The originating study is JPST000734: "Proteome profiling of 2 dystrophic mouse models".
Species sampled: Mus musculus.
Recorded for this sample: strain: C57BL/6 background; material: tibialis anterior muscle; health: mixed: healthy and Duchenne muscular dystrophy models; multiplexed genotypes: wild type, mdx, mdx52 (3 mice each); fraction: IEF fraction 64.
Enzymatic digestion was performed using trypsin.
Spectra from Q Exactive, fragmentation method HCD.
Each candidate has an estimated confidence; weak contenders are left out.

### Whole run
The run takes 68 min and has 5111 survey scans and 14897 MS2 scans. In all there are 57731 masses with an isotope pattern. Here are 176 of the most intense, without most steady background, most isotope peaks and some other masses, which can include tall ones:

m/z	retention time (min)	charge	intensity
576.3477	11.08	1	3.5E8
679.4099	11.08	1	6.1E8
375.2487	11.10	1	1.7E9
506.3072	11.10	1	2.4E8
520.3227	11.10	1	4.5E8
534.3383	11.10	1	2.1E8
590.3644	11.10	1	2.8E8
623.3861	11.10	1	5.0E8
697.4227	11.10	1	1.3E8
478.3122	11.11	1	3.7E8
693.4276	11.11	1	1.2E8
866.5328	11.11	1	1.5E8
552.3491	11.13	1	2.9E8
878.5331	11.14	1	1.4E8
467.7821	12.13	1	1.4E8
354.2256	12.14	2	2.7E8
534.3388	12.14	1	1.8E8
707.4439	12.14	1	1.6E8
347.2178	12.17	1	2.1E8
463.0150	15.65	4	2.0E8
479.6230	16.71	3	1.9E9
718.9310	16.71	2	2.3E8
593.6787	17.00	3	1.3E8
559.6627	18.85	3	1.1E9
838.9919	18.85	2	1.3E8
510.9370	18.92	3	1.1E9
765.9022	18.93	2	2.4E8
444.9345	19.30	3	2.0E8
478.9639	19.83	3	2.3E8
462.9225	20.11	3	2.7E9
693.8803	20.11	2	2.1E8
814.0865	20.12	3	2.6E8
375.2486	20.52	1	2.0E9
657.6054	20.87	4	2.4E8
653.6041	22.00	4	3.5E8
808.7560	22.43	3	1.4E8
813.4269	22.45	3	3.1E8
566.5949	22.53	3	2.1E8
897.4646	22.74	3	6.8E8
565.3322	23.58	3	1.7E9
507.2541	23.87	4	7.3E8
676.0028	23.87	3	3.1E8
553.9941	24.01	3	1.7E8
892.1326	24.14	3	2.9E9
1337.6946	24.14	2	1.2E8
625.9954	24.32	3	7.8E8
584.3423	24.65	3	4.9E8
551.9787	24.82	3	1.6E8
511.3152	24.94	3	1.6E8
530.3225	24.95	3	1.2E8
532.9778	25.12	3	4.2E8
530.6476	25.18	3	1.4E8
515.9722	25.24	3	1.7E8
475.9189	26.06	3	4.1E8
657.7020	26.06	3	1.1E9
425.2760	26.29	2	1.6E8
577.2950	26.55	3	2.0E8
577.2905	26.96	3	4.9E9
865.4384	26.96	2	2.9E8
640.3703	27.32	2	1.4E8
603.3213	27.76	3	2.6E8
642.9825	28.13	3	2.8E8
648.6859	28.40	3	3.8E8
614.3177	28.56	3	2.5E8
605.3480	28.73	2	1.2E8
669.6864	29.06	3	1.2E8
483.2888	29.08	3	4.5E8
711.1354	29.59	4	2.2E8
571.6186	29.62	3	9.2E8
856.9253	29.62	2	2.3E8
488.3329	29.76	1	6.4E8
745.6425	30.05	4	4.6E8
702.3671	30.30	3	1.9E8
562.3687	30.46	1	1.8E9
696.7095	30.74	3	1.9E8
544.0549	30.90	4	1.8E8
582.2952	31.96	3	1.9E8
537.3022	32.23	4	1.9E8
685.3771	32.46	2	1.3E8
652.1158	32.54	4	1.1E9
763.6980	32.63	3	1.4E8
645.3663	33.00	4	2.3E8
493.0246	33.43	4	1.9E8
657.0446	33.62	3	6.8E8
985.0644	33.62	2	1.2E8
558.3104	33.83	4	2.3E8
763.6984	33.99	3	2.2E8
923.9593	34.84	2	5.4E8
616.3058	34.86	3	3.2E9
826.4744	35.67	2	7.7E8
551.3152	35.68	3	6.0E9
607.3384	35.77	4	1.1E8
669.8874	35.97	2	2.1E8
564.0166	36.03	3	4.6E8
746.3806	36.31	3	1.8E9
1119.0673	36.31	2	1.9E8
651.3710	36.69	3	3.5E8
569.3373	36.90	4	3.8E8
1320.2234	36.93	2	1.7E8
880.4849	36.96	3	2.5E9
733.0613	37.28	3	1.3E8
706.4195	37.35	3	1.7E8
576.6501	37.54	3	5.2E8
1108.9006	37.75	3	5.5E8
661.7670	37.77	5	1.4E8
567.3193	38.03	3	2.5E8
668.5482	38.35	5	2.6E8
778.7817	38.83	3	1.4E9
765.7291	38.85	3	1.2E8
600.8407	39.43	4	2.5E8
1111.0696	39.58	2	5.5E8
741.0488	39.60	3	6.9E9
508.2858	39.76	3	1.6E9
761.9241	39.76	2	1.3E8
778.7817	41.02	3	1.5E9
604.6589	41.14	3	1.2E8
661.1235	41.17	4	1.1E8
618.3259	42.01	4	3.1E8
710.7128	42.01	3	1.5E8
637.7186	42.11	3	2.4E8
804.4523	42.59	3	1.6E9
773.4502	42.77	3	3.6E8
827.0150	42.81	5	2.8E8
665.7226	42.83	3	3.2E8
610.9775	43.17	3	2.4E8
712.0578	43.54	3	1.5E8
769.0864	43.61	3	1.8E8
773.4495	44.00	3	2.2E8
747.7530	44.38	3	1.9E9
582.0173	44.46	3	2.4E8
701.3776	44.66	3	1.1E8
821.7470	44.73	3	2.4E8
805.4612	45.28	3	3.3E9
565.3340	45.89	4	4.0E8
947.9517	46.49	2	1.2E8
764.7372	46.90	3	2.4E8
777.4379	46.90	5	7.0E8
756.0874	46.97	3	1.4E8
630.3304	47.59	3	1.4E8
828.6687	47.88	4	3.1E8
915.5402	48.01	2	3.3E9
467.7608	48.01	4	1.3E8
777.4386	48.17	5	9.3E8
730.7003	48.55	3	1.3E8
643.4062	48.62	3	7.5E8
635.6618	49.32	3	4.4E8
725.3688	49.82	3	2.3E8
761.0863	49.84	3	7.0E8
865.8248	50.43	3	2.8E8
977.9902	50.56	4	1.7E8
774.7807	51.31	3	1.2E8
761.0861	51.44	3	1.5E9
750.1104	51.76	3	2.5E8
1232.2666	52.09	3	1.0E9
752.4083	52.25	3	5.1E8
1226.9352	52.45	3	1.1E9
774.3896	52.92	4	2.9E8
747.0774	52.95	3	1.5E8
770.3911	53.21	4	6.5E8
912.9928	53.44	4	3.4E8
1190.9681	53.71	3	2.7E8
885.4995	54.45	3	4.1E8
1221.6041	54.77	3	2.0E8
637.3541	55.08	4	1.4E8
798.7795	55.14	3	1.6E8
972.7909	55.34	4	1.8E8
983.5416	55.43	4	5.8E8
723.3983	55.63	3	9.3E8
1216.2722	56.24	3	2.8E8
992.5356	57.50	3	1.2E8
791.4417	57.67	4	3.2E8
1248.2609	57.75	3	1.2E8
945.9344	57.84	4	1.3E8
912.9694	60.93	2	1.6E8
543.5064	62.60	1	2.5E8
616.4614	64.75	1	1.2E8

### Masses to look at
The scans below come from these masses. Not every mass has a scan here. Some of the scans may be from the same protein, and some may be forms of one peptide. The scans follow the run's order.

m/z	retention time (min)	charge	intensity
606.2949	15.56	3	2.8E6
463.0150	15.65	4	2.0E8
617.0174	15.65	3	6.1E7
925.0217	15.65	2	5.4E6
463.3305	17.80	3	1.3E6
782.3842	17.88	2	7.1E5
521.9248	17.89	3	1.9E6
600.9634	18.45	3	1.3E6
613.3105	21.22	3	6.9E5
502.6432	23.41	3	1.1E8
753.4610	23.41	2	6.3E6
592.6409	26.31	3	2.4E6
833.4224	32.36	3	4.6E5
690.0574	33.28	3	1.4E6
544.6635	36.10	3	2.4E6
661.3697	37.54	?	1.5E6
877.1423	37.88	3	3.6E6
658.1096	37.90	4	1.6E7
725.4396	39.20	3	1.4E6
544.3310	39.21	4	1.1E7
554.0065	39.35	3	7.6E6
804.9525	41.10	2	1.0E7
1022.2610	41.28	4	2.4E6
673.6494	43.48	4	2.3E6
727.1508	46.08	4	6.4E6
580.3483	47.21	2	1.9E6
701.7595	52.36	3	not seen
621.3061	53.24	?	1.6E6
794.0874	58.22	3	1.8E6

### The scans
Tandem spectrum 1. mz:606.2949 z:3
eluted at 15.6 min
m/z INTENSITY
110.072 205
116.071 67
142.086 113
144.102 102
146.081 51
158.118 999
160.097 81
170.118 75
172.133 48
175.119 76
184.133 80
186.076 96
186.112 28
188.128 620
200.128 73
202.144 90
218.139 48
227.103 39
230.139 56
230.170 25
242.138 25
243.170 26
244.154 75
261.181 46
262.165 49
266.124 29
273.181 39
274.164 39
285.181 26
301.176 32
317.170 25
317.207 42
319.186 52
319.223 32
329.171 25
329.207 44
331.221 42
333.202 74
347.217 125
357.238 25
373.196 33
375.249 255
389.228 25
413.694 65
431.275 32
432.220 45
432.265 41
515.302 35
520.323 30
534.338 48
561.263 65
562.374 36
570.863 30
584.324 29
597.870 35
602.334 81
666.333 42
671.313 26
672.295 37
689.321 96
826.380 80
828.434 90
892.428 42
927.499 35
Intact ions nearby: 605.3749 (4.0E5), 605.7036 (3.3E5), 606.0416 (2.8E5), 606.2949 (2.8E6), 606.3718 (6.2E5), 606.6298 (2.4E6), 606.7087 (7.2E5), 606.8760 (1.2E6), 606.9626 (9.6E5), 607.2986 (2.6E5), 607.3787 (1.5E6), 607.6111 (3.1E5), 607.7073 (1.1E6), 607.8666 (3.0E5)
Candidate peptides:
#1 (tmt)-TTM(ox)SPEVHQEQER (confident, 99%)
Annotation: 175.119: y1, 432.220: y3, 561.263: y4, 689.321: y5, 826.380: y6, 413.694: y6(2+), 331.221: b1, 432.265: b2, 666.333: b4, 892.428: b6, 671.313: y5-H2O, 672.295: y5-NH3, 515.302: b3-CH4SO, 602.334: b4-CH4SO, 828.434: b6-CH4SO, 927.499: b7-CH4SO, 110.072: immonium H, 230.170: intact tag

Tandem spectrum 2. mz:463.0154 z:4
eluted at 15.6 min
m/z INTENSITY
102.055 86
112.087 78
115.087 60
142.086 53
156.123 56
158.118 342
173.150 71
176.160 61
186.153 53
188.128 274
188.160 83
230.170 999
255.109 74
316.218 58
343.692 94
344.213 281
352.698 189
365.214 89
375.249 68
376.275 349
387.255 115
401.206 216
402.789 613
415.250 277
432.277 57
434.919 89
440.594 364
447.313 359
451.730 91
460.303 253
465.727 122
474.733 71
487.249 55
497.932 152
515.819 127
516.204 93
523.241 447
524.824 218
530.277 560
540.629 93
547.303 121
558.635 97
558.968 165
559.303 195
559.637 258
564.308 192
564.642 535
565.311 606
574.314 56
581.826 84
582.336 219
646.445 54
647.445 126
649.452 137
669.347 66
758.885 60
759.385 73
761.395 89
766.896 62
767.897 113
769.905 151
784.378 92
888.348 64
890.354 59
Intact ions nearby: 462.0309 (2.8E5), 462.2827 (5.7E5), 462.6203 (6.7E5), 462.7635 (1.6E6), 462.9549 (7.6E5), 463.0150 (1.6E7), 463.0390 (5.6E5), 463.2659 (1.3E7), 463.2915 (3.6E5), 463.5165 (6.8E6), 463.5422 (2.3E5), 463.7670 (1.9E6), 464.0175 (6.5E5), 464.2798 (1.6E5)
Candidate peptides:
#1 (tmt)-NADRDEDK(tmt)AK(tmt) (confident, 99%)
Annotation: 376.275: y1, 447.313: y2, 402.789: y3(2+), 460.303: y4(2+), 524.824: y5(2+), 582.336: y6(2+), 440.594: y7(3+), 344.213: b1, 415.250: b2, 530.277: b3, 343.692: b4(2+), 401.206: b5(2+), 465.727: b6(2+), 523.241: b7(2+), 515.819: y5-H2O(2+), 669.347: b4-NH3, 784.378: b5-NH3, 316.218: a1, 387.255: a2, 516.204: internal DRDE, 102.055: immonium E, 112.087: immonium R-NH3, 230.170: intact tag

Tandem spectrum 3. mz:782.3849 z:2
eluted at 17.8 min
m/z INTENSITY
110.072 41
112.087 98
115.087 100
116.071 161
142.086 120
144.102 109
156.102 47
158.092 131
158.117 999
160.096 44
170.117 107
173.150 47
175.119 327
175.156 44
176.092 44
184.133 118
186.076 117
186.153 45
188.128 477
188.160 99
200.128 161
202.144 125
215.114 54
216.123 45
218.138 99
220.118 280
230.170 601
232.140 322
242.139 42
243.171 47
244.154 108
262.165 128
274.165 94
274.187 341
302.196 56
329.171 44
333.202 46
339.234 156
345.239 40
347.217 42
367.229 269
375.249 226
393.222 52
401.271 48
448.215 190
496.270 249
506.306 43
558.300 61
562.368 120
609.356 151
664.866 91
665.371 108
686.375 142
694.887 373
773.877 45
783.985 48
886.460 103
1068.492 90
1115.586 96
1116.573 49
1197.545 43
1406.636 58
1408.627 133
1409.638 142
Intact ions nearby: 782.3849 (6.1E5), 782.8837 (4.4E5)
Candidate peptides:
#1 (tmt)-HELYNTESEGR (confident, 99%)
Annotation: 175.119: y1, 232.140: y2, 448.215: y4, 1068.492: y9, 1197.545: y10, 367.229: b1, 496.270: b2, 609.356: b3, 886.460: b5, 158.092: y1-NH3, 215.114: y2-NH3, 339.234: a1, 773.877: prec-NH3(2+), 110.072: immonium H, 112.087: immonium R-NH3, 230.170: intact tag

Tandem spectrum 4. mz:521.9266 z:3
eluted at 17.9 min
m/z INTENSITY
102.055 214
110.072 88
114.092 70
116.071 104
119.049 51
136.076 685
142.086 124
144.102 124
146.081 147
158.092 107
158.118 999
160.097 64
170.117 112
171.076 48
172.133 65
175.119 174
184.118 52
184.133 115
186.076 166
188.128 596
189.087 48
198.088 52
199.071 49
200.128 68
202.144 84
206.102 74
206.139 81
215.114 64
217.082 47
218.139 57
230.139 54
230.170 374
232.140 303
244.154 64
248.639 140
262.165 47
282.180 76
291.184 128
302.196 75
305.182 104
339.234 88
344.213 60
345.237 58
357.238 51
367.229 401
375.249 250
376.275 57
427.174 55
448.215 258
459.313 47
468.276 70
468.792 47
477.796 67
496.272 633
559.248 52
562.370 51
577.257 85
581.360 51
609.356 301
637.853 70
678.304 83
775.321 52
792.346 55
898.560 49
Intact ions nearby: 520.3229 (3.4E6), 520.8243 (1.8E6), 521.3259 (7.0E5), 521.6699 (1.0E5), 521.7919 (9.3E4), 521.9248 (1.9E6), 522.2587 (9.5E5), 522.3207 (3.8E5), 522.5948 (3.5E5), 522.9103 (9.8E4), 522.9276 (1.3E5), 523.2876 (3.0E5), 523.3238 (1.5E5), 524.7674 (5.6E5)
The same neutral mass as scan 3, in a different charge state and at about the same time. The peaks in common include that scan's b1, b2, b3, y1, y2 and y4.
Candidate peptides:
#1 (tmt)-HELYNTESEGR (confident, 99%)
Annotation: 175.119: y1, 232.140: y2, 448.215: y4, 577.257: y5, 678.304: y6, 792.346: y7, 367.229: b1, 184.118: b1(2+), 496.272: b2, 248.639: b2(2+), 609.356: b3, 305.182: b3(2+), 158.092: y1-NH3, 215.114: y2-NH3, 559.248: y5-H2O, 775.321: y7-NH3, 339.234: a1, 468.276: a2, 581.360: a3, 189.087: internal ES-CO, 199.071: internal ES-H2O, 217.082: internal ES, 102.055: immonium E, 110.072: immonium H, 136.076: immonium Y, 230.170: intact tag

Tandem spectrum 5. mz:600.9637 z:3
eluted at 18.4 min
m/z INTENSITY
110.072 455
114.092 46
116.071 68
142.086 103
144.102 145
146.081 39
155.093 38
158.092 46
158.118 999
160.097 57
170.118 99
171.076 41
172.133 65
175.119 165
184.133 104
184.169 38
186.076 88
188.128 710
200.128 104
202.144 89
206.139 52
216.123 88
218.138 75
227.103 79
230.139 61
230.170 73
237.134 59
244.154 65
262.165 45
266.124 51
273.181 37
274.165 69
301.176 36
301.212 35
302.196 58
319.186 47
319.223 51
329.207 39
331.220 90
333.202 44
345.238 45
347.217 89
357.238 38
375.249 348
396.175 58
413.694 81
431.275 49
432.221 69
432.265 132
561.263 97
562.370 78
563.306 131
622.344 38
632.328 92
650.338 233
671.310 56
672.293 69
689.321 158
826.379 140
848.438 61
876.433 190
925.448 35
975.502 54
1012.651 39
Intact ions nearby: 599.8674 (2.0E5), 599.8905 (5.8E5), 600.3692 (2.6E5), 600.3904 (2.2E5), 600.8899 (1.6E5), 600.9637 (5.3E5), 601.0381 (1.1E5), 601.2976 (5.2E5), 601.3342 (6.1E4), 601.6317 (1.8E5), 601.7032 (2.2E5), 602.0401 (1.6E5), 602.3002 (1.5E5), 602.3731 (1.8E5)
Relative to scan 1, the neutral mass is about 15.99 Da lighter. Shared peaks include scan 1's b1, b2, y1, y3, y4, y5, y6 and y6(2+). Moved by the same mass: scan 1's b4 to 650.338, b6 to 876.433.
Candidate peptides:
#1 (tmt)-TTMSPEVHQEQER (confident, 99%)
Annotation: 175.119: y1, 432.221: y3, 561.263: y4, 689.321: y5, 826.379: y6, 413.694: y6(2+), 925.448: y7, 331.220: b1, 432.265: b2, 563.306: b3, 650.338: b4, 876.433: b6, 975.502: b7, 158.092: y1-NH3, 671.310: y5-H2O, 672.293: y5-NH3, 632.328: b4-H2O, 622.344: a4, 848.438: a6, 110.072: immonium H, 230.170: intact tag

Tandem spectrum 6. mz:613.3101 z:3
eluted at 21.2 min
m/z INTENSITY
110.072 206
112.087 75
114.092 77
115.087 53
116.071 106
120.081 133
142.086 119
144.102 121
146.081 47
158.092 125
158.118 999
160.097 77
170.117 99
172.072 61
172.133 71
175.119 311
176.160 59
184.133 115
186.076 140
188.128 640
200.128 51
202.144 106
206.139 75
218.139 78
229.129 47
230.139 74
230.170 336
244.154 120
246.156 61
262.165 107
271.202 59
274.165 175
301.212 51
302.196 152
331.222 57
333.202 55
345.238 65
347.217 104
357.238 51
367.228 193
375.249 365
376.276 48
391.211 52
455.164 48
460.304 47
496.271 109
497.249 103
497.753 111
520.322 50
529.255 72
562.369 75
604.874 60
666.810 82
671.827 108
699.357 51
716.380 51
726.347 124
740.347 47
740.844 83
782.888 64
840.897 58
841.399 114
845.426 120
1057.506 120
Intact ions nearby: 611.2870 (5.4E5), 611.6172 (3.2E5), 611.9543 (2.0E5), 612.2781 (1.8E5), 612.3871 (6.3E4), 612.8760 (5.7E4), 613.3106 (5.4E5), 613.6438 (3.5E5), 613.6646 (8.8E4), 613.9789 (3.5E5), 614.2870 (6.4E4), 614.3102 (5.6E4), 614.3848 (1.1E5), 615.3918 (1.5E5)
Candidate peptides:
#1 (tmt)-HEERPDEH(ox)GFIAR (likely, 75%)
Annotation: 175.119: y1, 246.156: y2, 716.380: y6, 845.426: y7, 1057.506: y9, 529.255: y9(2+), 671.827: y11(2+), 367.228: b1, 496.271: b2, 391.211: b4(2+), 497.249: b6(2+), 666.810: b9(2+), 740.347: b10(2+), 158.092: y1-NH3, 229.129: y2-NH3, 699.357: y6-NH3, 110.072: immonium H, 112.087: immonium R-NH3, 120.081: immonium F, 230.170: intact tag, 497.753: b6(2+)+i, 740.844: b10(2+)+i

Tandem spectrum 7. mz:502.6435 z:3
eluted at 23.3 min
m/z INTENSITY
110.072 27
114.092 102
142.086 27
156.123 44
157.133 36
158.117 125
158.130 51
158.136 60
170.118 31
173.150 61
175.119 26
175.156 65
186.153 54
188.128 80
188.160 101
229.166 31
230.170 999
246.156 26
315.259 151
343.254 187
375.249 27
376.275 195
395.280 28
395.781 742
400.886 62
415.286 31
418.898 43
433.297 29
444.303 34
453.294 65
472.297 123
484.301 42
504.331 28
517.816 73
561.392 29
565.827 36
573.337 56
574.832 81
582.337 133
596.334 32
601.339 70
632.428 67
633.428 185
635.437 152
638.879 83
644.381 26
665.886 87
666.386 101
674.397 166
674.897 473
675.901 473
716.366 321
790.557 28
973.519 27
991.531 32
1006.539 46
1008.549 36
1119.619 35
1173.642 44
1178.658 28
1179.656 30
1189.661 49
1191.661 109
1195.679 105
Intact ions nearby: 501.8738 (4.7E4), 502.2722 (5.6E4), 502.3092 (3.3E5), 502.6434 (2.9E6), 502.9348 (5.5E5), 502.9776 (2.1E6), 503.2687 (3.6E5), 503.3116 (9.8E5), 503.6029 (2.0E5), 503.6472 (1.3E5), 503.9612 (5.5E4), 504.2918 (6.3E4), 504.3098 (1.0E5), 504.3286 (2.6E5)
Candidate peptides:
#1 (tmt)-IEEDGK(tmt)K(tmt) (probable, 95%)
Annotation: 376.275: y1, 790.557: y3, 395.781: y3(2+), 453.294: y4(2+), 517.816: y5(2+), 582.337: y6(2+), 343.254: b1, 472.297: b2, 601.339: b3, 716.366: b4, 565.827: b6(2+), 315.259: a1, 444.303: a2, 230.170: intact tag

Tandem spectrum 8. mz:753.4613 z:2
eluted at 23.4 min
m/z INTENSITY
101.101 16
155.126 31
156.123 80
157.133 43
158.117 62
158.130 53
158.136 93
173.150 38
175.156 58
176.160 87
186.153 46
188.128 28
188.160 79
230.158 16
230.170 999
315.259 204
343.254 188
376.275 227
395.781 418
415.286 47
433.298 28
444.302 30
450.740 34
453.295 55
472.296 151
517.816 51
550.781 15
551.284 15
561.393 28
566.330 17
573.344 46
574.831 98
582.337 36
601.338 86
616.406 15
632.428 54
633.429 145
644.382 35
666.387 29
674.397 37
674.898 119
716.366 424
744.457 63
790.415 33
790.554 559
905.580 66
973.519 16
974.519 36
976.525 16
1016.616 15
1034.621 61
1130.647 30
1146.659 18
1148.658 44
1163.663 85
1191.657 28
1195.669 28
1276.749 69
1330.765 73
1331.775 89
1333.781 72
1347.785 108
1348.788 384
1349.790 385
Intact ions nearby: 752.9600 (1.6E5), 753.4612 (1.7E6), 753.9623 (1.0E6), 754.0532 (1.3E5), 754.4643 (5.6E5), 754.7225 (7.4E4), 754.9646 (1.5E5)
Same neutral mass as scan 7, at another charge and at about the same time. Recurring here: scan 7's b2, b3, b4, y1, y3, y4(2+), y5(2+) and y6(2+).
Candidate peptides:
#1 (tmt)-IEEDGK(tmt)K(tmt) (probable, 95%)
Annotation: 376.275: y1, 790.554: y3, 905.580: y4, 453.295: y4(2+), 1034.621: y5, 517.816: y5(2+), 1163.663: y6, 582.337: y6(2+), 343.254: b1, 472.296: b2, 601.338: b3, 716.366: b4, 1130.647: b6, 1016.616: y5-H2O, 315.259: a1, 444.302: a2, 573.344: a3, 744.457: prec-H2O(2+), 230.170: intact tag

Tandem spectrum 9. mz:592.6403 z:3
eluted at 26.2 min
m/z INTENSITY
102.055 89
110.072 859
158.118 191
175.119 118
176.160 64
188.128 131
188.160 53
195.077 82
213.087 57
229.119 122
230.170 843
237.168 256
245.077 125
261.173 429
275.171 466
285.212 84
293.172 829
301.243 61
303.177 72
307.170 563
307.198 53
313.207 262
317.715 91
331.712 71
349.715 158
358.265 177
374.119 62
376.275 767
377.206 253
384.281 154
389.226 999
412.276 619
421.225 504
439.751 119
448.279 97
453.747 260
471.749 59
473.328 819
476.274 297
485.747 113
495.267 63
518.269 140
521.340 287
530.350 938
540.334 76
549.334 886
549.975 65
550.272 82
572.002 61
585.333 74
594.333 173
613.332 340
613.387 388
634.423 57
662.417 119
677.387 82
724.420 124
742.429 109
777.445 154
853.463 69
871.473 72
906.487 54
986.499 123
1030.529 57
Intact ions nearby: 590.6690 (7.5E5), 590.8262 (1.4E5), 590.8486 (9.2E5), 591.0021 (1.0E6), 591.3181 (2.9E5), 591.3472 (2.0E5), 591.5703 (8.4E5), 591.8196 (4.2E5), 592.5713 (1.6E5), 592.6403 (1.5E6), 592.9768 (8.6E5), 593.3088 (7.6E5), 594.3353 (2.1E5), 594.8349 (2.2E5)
Candidate peptides:
#1 (tmt)-M(ox)VHIDEEM(ox)GPK(tmt) (confident, 99%)
Annotation: 376.275: y1, 473.328: y2, 237.168: y2(2+), 530.350: y3, 677.387: y4, 377.206: b1, 476.274: b2, 613.332: b3, 307.170: b3(2+), 421.225: b5(2+), 485.747: b6(2+), 550.272: b7(2+), 358.265: y1-H2O, 613.387: y4-CH4SO, 742.429: y5-CH4SO, 871.473: y6-CH4SO, 986.499: y7-CH4SO, 412.276: b2-CH4SO, 549.334: b3-CH4SO, 662.417: b4-CH4SO, 777.445: b5-CH4SO, 906.487: b6-CH4SO, 448.279: a2, 585.333: a3, 374.119: internal DEE, 102.055: immonium E, 110.072: immonium H, 230.170: intact tag

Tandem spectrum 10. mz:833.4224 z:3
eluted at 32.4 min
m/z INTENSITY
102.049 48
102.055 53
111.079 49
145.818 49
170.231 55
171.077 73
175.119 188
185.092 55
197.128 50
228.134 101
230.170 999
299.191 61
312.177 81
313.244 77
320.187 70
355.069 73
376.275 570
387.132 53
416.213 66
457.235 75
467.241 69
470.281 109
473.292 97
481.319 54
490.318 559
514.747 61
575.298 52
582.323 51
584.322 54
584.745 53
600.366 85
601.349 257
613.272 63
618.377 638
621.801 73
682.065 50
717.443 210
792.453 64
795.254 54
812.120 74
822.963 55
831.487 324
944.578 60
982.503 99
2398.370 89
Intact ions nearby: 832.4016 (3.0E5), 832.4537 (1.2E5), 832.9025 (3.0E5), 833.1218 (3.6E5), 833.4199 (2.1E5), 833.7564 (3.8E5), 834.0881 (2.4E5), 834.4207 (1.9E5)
Candidate peptides: unassigned

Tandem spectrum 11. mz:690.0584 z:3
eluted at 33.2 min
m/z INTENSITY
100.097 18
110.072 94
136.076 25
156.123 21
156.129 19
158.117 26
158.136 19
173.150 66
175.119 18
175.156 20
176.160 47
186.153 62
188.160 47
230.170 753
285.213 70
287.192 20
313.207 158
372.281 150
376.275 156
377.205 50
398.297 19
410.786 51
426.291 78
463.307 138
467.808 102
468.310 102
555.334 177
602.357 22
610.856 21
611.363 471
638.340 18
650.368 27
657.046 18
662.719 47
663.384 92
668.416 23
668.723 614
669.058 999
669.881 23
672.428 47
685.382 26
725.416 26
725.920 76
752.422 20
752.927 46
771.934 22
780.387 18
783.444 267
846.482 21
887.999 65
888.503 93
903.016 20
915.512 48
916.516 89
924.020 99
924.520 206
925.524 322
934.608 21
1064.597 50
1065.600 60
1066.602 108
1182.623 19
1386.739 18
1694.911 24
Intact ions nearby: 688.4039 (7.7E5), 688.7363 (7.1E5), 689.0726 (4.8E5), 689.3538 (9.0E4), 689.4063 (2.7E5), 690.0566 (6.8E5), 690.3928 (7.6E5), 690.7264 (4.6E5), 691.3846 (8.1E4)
Candidate peptides:
#1 (tmt)-M(ox)IELDGTENK(tmt)SK(tmt) (probable, 85%)
#2 (tmt)-M(ox)LELDGTENK(tmt)SK(tmt) (unlikely, 15%)
Annotation, assuming the first: 376.275: y1, 463.307: y2, 410.786: y3(2+), 934.608: y4, 467.808: y4(2+), 611.363: y7(2+), 725.416: y9(2+), 846.482: y11(2+), 377.205: b1, 602.357: y7-H2O(2+), 426.291: b2-CH4SO, 555.334: b3-CH4SO, 668.416: b4-CH4SO, 783.444: b5-CH4SO, 668.723: prec-CH4SO(3+), 230.170: intact tag, 468.310: y4(2+)+i, 669.058: prec-CH4SO(3+)+i

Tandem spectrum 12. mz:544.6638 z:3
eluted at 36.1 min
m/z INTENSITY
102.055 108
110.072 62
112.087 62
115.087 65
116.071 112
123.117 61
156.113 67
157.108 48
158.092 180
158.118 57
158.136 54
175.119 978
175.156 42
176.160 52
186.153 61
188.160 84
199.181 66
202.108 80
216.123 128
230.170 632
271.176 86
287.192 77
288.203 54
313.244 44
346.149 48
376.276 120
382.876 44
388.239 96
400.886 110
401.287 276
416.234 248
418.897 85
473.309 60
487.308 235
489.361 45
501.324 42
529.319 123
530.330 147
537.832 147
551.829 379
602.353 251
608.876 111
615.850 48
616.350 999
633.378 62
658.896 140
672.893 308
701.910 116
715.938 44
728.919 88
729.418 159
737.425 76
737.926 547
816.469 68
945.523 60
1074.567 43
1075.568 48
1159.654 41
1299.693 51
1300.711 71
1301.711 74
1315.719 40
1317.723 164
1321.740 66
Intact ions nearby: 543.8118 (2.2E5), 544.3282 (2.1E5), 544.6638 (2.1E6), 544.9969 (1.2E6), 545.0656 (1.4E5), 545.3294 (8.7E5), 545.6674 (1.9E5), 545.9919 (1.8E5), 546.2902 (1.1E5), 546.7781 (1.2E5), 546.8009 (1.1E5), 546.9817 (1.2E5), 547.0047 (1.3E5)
Candidate peptides:
#1 (tmt)-GELSK(tmt)EELIR (confident, 99%)
Annotation: 175.119: y1, 288.203: y2, 401.287: y3, 530.330: y4, 608.876: y8(2+), 287.192: b1, 416.234: b2, 529.319: b3, 616.350: b4, 487.308: b5(2+), 551.829: b6(2+), 672.893: b8(2+), 157.108: y1-H2O, 158.092: y1-NH3, 271.176: y2-NH3, 388.239: a2, 501.324: a3, 102.055: immonium E, 112.087: immonium R-NH3, 230.170: intact tag

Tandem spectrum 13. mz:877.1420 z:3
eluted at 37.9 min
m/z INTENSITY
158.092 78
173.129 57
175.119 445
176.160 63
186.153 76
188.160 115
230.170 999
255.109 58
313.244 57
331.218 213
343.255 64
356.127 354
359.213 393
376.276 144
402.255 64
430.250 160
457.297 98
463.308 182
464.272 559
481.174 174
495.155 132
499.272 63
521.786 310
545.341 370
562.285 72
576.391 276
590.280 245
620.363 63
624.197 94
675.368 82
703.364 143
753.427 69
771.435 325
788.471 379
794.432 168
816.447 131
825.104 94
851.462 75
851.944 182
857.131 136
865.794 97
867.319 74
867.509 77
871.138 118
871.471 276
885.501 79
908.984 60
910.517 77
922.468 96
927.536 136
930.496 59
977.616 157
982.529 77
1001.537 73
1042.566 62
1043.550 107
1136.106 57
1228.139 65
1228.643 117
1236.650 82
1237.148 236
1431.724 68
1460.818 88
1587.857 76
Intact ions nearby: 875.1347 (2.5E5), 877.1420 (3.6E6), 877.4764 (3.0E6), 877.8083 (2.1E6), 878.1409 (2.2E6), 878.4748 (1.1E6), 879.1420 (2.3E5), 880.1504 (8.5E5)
Candidate peptides:
#1 (tmt)-EAC(cam)IINANK(tmt)DDRPEGLSLR (confident, 99%)
Annotation: 175.119: y1, 545.341: y5, 771.435: y7, 927.536: y8, 464.272: y8(2+), 1042.566: y9, 521.786: y9(2+), 1136.106: y18(2+), 359.213: b1, 430.250: b2, 590.280: b3, 703.364: b4, 816.447: b5, 930.496: b6, 1001.537: b7, 1587.857: b10, 794.432: b10(2+), 851.944: b11(2+), 158.092: y1-NH3, 753.427: y7-H2O, 910.517: y8-NH3, 331.218: a1, 402.255: a2, 562.285: a3, 675.368: a4, 871.138: prec-H2O(3+), 871.471: prec-NH3(3+), 230.170: intact tag

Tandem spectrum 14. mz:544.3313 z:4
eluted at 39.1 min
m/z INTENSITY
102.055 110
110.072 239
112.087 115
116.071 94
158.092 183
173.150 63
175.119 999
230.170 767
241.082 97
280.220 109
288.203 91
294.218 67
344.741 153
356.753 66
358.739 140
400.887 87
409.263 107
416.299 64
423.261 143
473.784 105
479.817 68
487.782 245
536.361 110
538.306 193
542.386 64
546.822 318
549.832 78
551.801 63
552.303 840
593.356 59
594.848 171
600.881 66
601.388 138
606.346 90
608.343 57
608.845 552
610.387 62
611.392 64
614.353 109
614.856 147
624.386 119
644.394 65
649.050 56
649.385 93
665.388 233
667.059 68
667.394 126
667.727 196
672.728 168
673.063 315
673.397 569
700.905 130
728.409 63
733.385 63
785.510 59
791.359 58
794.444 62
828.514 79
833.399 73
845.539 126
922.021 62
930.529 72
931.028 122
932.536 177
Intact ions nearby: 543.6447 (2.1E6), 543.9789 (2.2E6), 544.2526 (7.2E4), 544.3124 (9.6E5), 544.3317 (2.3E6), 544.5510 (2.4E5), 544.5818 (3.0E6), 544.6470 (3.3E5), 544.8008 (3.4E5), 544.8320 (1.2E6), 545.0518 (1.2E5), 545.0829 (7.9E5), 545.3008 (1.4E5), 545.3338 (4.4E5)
Candidate peptides:
#1 (tmt)-K(tmt)EEEELIALK(tmt)ER (confident, 99%)
Annotation: 175.119: y1, 845.539: y5, 479.817: y6(2+), 536.361: y7(2+), 600.881: y8(2+), 794.444: y11(2+), 294.218: b1(2+), 358.739: b2(2+), 423.261: b3(2+), 487.782: b4(2+), 552.303: b5(2+), 608.845: b6(2+), 665.388: b7(2+), 700.905: b8(2+), 624.386: b10(3+), 158.092: y1-NH3, 644.394: y3-NH3, 828.514: y5-NH3, 542.386: internal ALK(tmt), 102.055: immonium E, 112.087: immonium R-NH3, 230.170: intact tag

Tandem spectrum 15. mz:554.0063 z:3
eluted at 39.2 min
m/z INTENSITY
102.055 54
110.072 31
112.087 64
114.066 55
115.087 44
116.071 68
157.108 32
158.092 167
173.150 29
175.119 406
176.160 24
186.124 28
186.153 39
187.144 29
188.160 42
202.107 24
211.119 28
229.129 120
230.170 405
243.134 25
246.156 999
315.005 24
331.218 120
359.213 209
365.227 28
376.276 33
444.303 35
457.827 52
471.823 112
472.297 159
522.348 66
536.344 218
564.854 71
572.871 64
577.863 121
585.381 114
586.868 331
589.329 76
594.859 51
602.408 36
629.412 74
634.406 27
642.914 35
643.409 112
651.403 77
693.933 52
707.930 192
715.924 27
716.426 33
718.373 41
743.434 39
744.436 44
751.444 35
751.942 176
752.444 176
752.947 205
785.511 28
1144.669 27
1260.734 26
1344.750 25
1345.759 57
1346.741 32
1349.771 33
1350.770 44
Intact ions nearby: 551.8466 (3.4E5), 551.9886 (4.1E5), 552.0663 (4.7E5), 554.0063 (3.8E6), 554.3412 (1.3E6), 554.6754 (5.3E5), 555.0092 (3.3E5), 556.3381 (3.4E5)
Candidate peptides:
#1 (tmt)-ELLK(tmt)ETIEAR (confident, 99%)
Annotation: 175.119: y1, 246.156: y2, 589.329: y5, 718.373: y6, 594.859: y8(2+), 651.403: y9(2+), 359.213: b1, 472.297: b2, 585.381: b3, 471.823: b4(2+), 536.344: b5(2+), 586.868: b6(2+), 643.409: b7(2+), 707.930: b8(2+), 157.108: y1-H2O, 158.092: y1-NH3, 229.129: y2-NH3, 577.863: b6-H2O(2+), 634.406: b7-H2O(2+), 331.218: a1, 444.303: a2, 243.134: internal IE, 102.055: immonium E, 112.087: immonium R-NH3, 230.170: intact tag

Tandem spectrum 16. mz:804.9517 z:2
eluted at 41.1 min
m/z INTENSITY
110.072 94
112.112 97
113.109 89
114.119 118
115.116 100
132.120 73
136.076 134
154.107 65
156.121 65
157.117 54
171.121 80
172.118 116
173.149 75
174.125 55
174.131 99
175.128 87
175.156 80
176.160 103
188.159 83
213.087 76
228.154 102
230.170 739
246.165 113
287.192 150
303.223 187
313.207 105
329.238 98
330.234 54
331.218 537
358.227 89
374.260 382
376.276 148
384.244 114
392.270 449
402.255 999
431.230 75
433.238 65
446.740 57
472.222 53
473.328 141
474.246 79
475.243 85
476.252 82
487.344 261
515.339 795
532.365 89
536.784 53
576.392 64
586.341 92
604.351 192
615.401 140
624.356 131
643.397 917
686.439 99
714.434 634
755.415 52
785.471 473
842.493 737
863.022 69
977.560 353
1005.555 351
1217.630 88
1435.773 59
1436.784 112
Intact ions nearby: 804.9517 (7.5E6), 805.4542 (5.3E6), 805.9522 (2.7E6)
Candidate peptides:
#1 (tmt)-TAIQAAGYP(ox)DK(tmt) (likely, 75%)
Annotation: 376.276: y1, 604.351: y3, 331.218: b1, 402.255: b2, 515.339: b3, 643.397: b4, 714.434: b5, 785.471: b6, 842.493: b7, 1005.555: b8, 586.341: y3-H2O, 475.243: y7-NH3(2+), 384.244: b2-H2O, 303.223: a1, 374.260: a2, 487.344: a3, 615.401: a4, 686.439: a5, 977.560: a8, 136.076: immonium Y, 230.170: intact tag

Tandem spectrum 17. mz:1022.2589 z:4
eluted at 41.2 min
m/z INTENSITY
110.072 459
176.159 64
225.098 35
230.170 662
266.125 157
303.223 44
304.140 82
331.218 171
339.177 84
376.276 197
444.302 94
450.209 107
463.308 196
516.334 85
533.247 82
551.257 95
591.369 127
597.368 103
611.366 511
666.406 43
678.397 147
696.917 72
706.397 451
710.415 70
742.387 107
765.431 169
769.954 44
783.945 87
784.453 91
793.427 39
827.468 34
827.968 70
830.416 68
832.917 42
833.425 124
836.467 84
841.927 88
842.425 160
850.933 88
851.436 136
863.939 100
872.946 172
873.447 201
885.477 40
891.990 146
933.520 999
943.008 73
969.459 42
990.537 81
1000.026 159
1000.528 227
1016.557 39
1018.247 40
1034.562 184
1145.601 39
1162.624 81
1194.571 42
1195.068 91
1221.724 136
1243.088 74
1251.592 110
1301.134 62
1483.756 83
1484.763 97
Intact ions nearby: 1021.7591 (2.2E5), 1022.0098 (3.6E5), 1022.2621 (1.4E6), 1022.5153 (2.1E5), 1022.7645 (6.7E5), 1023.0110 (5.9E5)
Candidate peptides:
#1 (tmt)-TLFDSAK(tmt)PTFSETDC(cam)NDNVPSHQTPASSQSK(tmt) picked at isotope +2 (probable, 90%)
Annotation: 376.276: y1, 463.308: y2, 678.397: y4, 765.431: y5, 836.467: y6, 933.520: y7, 1034.562: y8, 1162.624: y9, 742.387: y12(2+), 331.218: b1, 444.302: b2, 591.369: b3, 706.397: b4, 793.427: b5, 1221.724: b7, 611.366: b7(2+), 710.415: b9(2+), 783.945: b10(2+), 827.468: b11(2+), 891.990: b12(2+), 1000.026: b14(2+), 1194.571: b17(2+), 1251.592: b18(2+), 1301.134: b19(2+), 1016.557: y8-H2O, 1145.601: y9-NH3, 1243.088: b18-NH3(2+), 303.223: a1, 225.098: internal SH, 266.125: internal HQ, 450.209: internal PSHQ, 516.334: internal SAK(tmt), 551.257: internal PSHQT, 110.072: immonium H, 230.170: intact tag, 784.453: b10(2+)+i, 827.968: b11(2+)+i, 1000.528: b14(2+)+i, 1195.068: b17(2+)+i

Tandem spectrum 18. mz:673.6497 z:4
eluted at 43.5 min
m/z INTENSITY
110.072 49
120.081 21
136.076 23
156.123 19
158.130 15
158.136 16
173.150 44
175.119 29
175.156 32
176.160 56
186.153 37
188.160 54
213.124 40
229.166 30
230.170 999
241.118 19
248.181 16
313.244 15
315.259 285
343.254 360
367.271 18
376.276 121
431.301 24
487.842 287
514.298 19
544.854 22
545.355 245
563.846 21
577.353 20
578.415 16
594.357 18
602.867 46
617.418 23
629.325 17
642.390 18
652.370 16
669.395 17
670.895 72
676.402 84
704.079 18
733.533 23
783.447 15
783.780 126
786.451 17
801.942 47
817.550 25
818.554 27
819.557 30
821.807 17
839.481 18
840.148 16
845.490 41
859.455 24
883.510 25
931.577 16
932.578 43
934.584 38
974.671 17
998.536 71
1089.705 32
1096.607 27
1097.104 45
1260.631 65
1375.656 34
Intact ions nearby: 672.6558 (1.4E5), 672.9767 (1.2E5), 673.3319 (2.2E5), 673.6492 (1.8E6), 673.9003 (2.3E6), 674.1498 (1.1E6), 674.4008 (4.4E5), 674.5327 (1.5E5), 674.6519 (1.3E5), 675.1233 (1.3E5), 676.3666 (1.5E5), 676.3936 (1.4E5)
Candidate peptides:
#1 (tmt)-IPE(me)GEK(tmt)VDFDDIQK(tmt)K(tmt) (possible, 45%)
#2 (tmt)-IPEGE(me)K(tmt)VDFDDIQK(tmt)K(tmt) (possible, 45%)
Annotation, assuming the first: 376.276: y1, 733.533: y2, 367.271: y2(2+), 431.301: y3(2+), 974.671: y4, 487.842: y4(2+), 1089.705: y5, 545.355: y5(2+), 602.867: y6(2+), 676.402: y7(2+), 783.447: y9(2+), 783.780: y14(3+), 343.254: b1, 563.846: b6(2+), 670.895: b8(2+), 801.942: b10(2+), 859.455: b11(2+), 594.357: y6-NH3(2+), 315.259: a1, 669.395: prec-NH3(4+), 213.124: internal PE(me)-CO, 241.118: internal PE(me), 883.510: internal PE(me)GEK(tmt)V, 120.081: immonium F, 230.170: intact tag

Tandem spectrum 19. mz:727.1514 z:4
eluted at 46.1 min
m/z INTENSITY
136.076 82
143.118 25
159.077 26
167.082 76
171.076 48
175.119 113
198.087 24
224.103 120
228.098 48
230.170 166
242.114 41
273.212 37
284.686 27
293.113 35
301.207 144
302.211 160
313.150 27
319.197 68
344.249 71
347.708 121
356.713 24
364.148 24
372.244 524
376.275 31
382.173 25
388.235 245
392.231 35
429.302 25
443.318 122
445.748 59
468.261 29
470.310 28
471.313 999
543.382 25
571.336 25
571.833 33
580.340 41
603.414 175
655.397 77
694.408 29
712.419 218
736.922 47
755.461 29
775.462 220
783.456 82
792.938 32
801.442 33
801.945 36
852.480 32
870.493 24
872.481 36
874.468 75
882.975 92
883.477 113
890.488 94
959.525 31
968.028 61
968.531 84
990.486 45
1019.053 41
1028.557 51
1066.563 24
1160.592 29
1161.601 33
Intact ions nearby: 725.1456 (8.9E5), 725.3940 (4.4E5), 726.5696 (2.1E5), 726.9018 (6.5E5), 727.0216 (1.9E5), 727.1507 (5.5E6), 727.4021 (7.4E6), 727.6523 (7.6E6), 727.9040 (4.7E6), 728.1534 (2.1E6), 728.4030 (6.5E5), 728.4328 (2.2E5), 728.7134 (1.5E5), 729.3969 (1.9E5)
Candidate peptides:
#1 (tmt)-AAVPSGASTGIYEALELRDGDK(tmt)AR (confident, 99%)
Annotation: 175.119: y1, 603.414: y3, 302.211: y3(2+), 775.462: y5, 388.235: y5(2+), 890.488: y6, 445.748: y6(2+), 580.340: y8(2+), 736.922: y11(2+), 801.442: y12(2+), 882.975: y13(2+), 968.028: y15(2+), 301.207: b1, 372.244: b2, 471.313: b3, 655.397: b5, 712.419: b6, 783.456: b7, 870.493: b8, 1028.557: b10, 872.481: y6-H2O, 571.336: y8-H2O(2+), 571.833: y8-NH3(2+), 792.938: y12-NH3(2+), 874.468: y13-NH3(2+), 694.408: b6-H2O, 852.480: b8-H2O, 273.212: a1, 344.249: a2, 443.318: a3, 755.461: a7, 159.077: internal AS, 224.103: internal PSG-H2O, 242.114: internal PSG, 293.113: internal YE, 313.150: internal PSGA, 364.148: internal YEA, 429.302: internal K(tmt)A, 136.076: immonium Y, 230.170: intact tag, 801.945: y12(2+)+i, 883.477: y13(2+)+i, 968.531: y15(2+)+i

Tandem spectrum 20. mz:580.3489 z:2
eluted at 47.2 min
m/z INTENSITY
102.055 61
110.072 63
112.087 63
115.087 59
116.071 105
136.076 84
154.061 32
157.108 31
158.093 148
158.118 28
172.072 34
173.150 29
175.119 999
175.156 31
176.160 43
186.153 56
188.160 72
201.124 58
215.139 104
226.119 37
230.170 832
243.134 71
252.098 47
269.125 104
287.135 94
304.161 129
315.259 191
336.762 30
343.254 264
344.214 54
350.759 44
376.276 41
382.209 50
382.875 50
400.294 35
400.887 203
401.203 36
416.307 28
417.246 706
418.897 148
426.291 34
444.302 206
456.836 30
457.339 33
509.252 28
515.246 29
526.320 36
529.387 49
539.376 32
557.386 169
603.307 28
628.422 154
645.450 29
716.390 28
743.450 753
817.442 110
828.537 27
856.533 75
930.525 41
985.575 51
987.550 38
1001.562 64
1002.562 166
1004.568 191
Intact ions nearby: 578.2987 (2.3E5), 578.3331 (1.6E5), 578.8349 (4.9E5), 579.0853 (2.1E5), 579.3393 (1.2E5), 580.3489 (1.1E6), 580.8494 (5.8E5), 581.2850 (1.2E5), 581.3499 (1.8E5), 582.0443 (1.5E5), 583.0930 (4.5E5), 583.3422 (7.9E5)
Candidate peptides:
#1 (tmt)-LTLADIER (confident, 99%)
Annotation: 175.119: y1, 304.161: y2, 417.246: y3, 603.307: y5, 716.390: y6, 817.442: y7, 343.254: b1, 444.302: b2, 557.386: b3, 628.422: b4, 743.450: b5, 856.533: b6, 985.575: b7, 157.108: y1-H2O, 158.093: y1-NH3, 287.135: y2-NH3, 515.246: y4-NH3, 426.291: b2-H2O, 539.376: b3-H2O, 315.259: a1, 416.307: a2, 529.387: a3, 828.537: a6, 215.139: internal TL, 243.134: internal IE, 401.203: internal TLAD, 102.055: immonium E, 112.087: immonium R-NH3, 230.170: intact tag

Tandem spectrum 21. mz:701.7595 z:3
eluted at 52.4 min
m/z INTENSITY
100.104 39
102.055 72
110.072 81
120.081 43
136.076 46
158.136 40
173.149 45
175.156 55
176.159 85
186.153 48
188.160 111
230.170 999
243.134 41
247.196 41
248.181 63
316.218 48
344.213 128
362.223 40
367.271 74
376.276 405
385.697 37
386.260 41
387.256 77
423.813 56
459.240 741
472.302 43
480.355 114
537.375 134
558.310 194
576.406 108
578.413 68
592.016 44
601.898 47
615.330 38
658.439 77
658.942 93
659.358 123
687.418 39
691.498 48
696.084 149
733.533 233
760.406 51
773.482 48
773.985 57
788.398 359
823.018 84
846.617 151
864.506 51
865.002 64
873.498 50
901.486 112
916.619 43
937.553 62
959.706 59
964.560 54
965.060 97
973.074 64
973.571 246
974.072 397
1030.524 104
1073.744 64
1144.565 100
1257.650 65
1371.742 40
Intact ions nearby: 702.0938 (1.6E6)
Candidate peptides:
#1 (tmt)-NDVTELENLIK(tmt)K(tmt) (confident, 99%)
Annotation: 376.276: y1, 733.533: y2, 367.271: y2(2+), 846.617: y3, 423.813: y3(2+), 959.706: y4, 480.355: y4(2+), 1073.744: y5, 537.375: y5(2+), 601.898: y6(2+), 658.439: y7(2+), 773.482: y9(2+), 823.018: y10(2+), 344.213: b1, 459.240: b2, 558.310: b3, 659.358: b4, 788.398: b5, 901.486: b6, 1030.524: b7, 1144.565: b8, 1257.650: b9, 864.506: b11(2+), 316.218: a1, 760.406: a5, 696.084: prec-NH3(3+), 243.134: internal EL, 102.055: immonium E, 230.170: intact tag, 658.942: y7(2+)+i, 773.985: y9(2+)+i, 865.002: b11(2+)+i

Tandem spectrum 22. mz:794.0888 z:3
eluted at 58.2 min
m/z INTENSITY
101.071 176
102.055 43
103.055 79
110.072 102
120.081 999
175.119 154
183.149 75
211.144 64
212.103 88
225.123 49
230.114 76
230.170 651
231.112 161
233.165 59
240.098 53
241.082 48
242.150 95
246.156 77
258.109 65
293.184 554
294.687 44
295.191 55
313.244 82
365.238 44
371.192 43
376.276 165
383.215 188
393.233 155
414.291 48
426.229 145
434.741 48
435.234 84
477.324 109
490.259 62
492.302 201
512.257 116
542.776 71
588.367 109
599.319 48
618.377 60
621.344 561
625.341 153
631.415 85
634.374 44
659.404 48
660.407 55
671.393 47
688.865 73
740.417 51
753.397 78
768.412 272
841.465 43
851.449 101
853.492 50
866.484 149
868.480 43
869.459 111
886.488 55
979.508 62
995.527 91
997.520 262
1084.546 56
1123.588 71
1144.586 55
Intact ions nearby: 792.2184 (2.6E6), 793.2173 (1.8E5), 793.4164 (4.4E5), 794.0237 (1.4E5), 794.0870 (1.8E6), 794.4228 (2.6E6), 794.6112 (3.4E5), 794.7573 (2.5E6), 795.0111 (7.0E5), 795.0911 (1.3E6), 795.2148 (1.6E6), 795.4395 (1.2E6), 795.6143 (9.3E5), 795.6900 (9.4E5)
Candidate peptides:
#1 (tmt)-YVEFTQFLQELQLEHAR (confident, 99%)
Annotation: 175.119: y1, 246.156: y2, 383.215: y3, 512.257: y4, 625.341: y5, 753.397: y6, 866.484: y7, 995.527: y8, 1123.588: y9, 393.233: b1, 492.302: b2, 621.344: b3, 768.412: b4, 869.459: b5, 997.520: b6, 1144.586: b7, 851.449: b5-H2O, 979.508: b6-H2O, 365.238: a1, 740.417: a4, 841.465: a5, 212.103: internal TQ-H2O, 230.114: internal TQ, 240.098: internal QE-H2O, 242.150: internal LQ, 258.109: internal QE, 371.192: internal LQE, 101.071: immonium Q, 102.055: immonium E, 110.072: immonium H, 120.081: immonium F, 230.170: intact tag

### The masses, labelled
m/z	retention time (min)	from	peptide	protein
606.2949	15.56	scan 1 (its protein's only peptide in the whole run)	(tmt)-TTM(ox)SPEVHQEQER	Man2a2 (rests on one peptide)
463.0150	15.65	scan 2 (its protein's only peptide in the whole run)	(tmt)-NADRDEDK(tmt)AK(tmt)	Phka1 (or a close relative) (rests on one peptide)
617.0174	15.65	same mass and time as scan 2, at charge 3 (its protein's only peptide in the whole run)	(tmt)-NADRDEDK(tmt)AK(tmt)	Phka1 (or a close relative) (rests on one peptide)
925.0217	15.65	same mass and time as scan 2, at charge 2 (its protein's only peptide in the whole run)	(tmt)-NADRDEDK(tmt)AK(tmt)	Phka1 (or a close relative) (rests on one peptide)
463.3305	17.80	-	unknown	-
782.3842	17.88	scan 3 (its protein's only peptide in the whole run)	(tmt)-HELYNTESEGR	Nmnat1 (rests on one peptide)
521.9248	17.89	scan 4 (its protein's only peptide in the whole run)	(tmt)-HELYNTESEGR	Nmnat1 (rests on one peptide)
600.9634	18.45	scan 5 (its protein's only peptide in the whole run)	(tmt)-TTMSPEVHQEQER	Man2a2 (rests on one peptide)
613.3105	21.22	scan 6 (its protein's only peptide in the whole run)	(tmt)-HEERPDEH(ox)GFIAR (uncertain)	Hspb6, if the peptide is right (rests on one peptide)
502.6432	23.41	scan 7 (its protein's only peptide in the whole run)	(tmt)-IEEDGK(tmt)K(tmt)	Eif3g (rests on one peptide)
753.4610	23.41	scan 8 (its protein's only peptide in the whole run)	(tmt)-IEEDGK(tmt)K(tmt)	Eif3g (rests on one peptide)
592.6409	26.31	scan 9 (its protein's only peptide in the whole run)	(tmt)-M(ox)VHIDEEM(ox)GPK(tmt)	Adnp (rests on one peptide)
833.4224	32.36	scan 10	unknown	-
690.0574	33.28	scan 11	(tmt)-M(ox)IELDGTENK(tmt)SK(tmt)	Eno3 (or a close relative)
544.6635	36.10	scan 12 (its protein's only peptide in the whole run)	(tmt)-GELSK(tmt)EELIR	Srpra (rests on one peptide)
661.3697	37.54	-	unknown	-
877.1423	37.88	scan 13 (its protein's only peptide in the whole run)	(tmt)-EAC(cam)IINANK(tmt)DDRPEGLSLR	Afm (rests on one peptide)
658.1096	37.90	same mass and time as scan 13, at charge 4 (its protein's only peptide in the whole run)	(tmt)-EAC(cam)IINANK(tmt)DDRPEGLSLR	Afm (rests on one peptide)
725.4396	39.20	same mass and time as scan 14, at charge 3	(tmt)-K(tmt)EEEELIALK(tmt)ER	Tnnt3
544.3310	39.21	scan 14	(tmt)-K(tmt)EEEELIALK(tmt)ER	Tnnt3
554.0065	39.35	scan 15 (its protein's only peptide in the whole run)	(tmt)-ELLK(tmt)ETIEAR	Gfm2 (rests on one peptide)
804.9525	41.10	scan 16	(tmt)-TAIQAAGYP(ox)DK(tmt) (uncertain)	Eno3, if the peptide is right
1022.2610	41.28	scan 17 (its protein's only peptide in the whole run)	(tmt)-TLFDSAK(tmt)PTFSETDC(cam)NDNVPSHQTPASSQSK(tmt) picked at isotope +2	Gab1 (rests on one peptide)
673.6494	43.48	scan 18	(tmt)-IPE(me)GEK(tmt)VDFDDIQK(tmt)K(tmt) (site uncertain)	Tnnt3
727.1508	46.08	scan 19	(tmt)-AAVPSGASTGIYEALELRDGDK(tmt)AR	Eno3
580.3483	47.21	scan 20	(tmt)-LTLADIER	Slc25a12
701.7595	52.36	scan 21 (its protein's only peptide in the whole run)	(tmt)-NDVTELENLIK(tmt)K(tmt)	Sfr1 (rests on one peptide)
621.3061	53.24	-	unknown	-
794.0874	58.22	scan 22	(tmt)-YVEFTQFLQELQLEHAR	Slc25a12

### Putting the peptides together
- Scans 11 and 19: 2 peptides of Beta-enolase (Eno3, P21550). These scans cover residues 33-56 and 94-105 of its 434 residues. 1 of the peptides could also come from a close relative. Scan 16 may belong here too.
- Scans 14 and 18: 2 peptides of Troponin T, fast skeletal muscle (Tnnt3, Q9QZ47). These scans cover residues 62-76 and 98-109 of its 272 residues.
- Scans 20 and 22: 2 peptides of Electrogenic aspartate/glutamate antiporter SLC25A12, mitochondrial (Slc25a12, Q8BH59). These scans cover residues 147-163 and 284-291 of its 677 residues.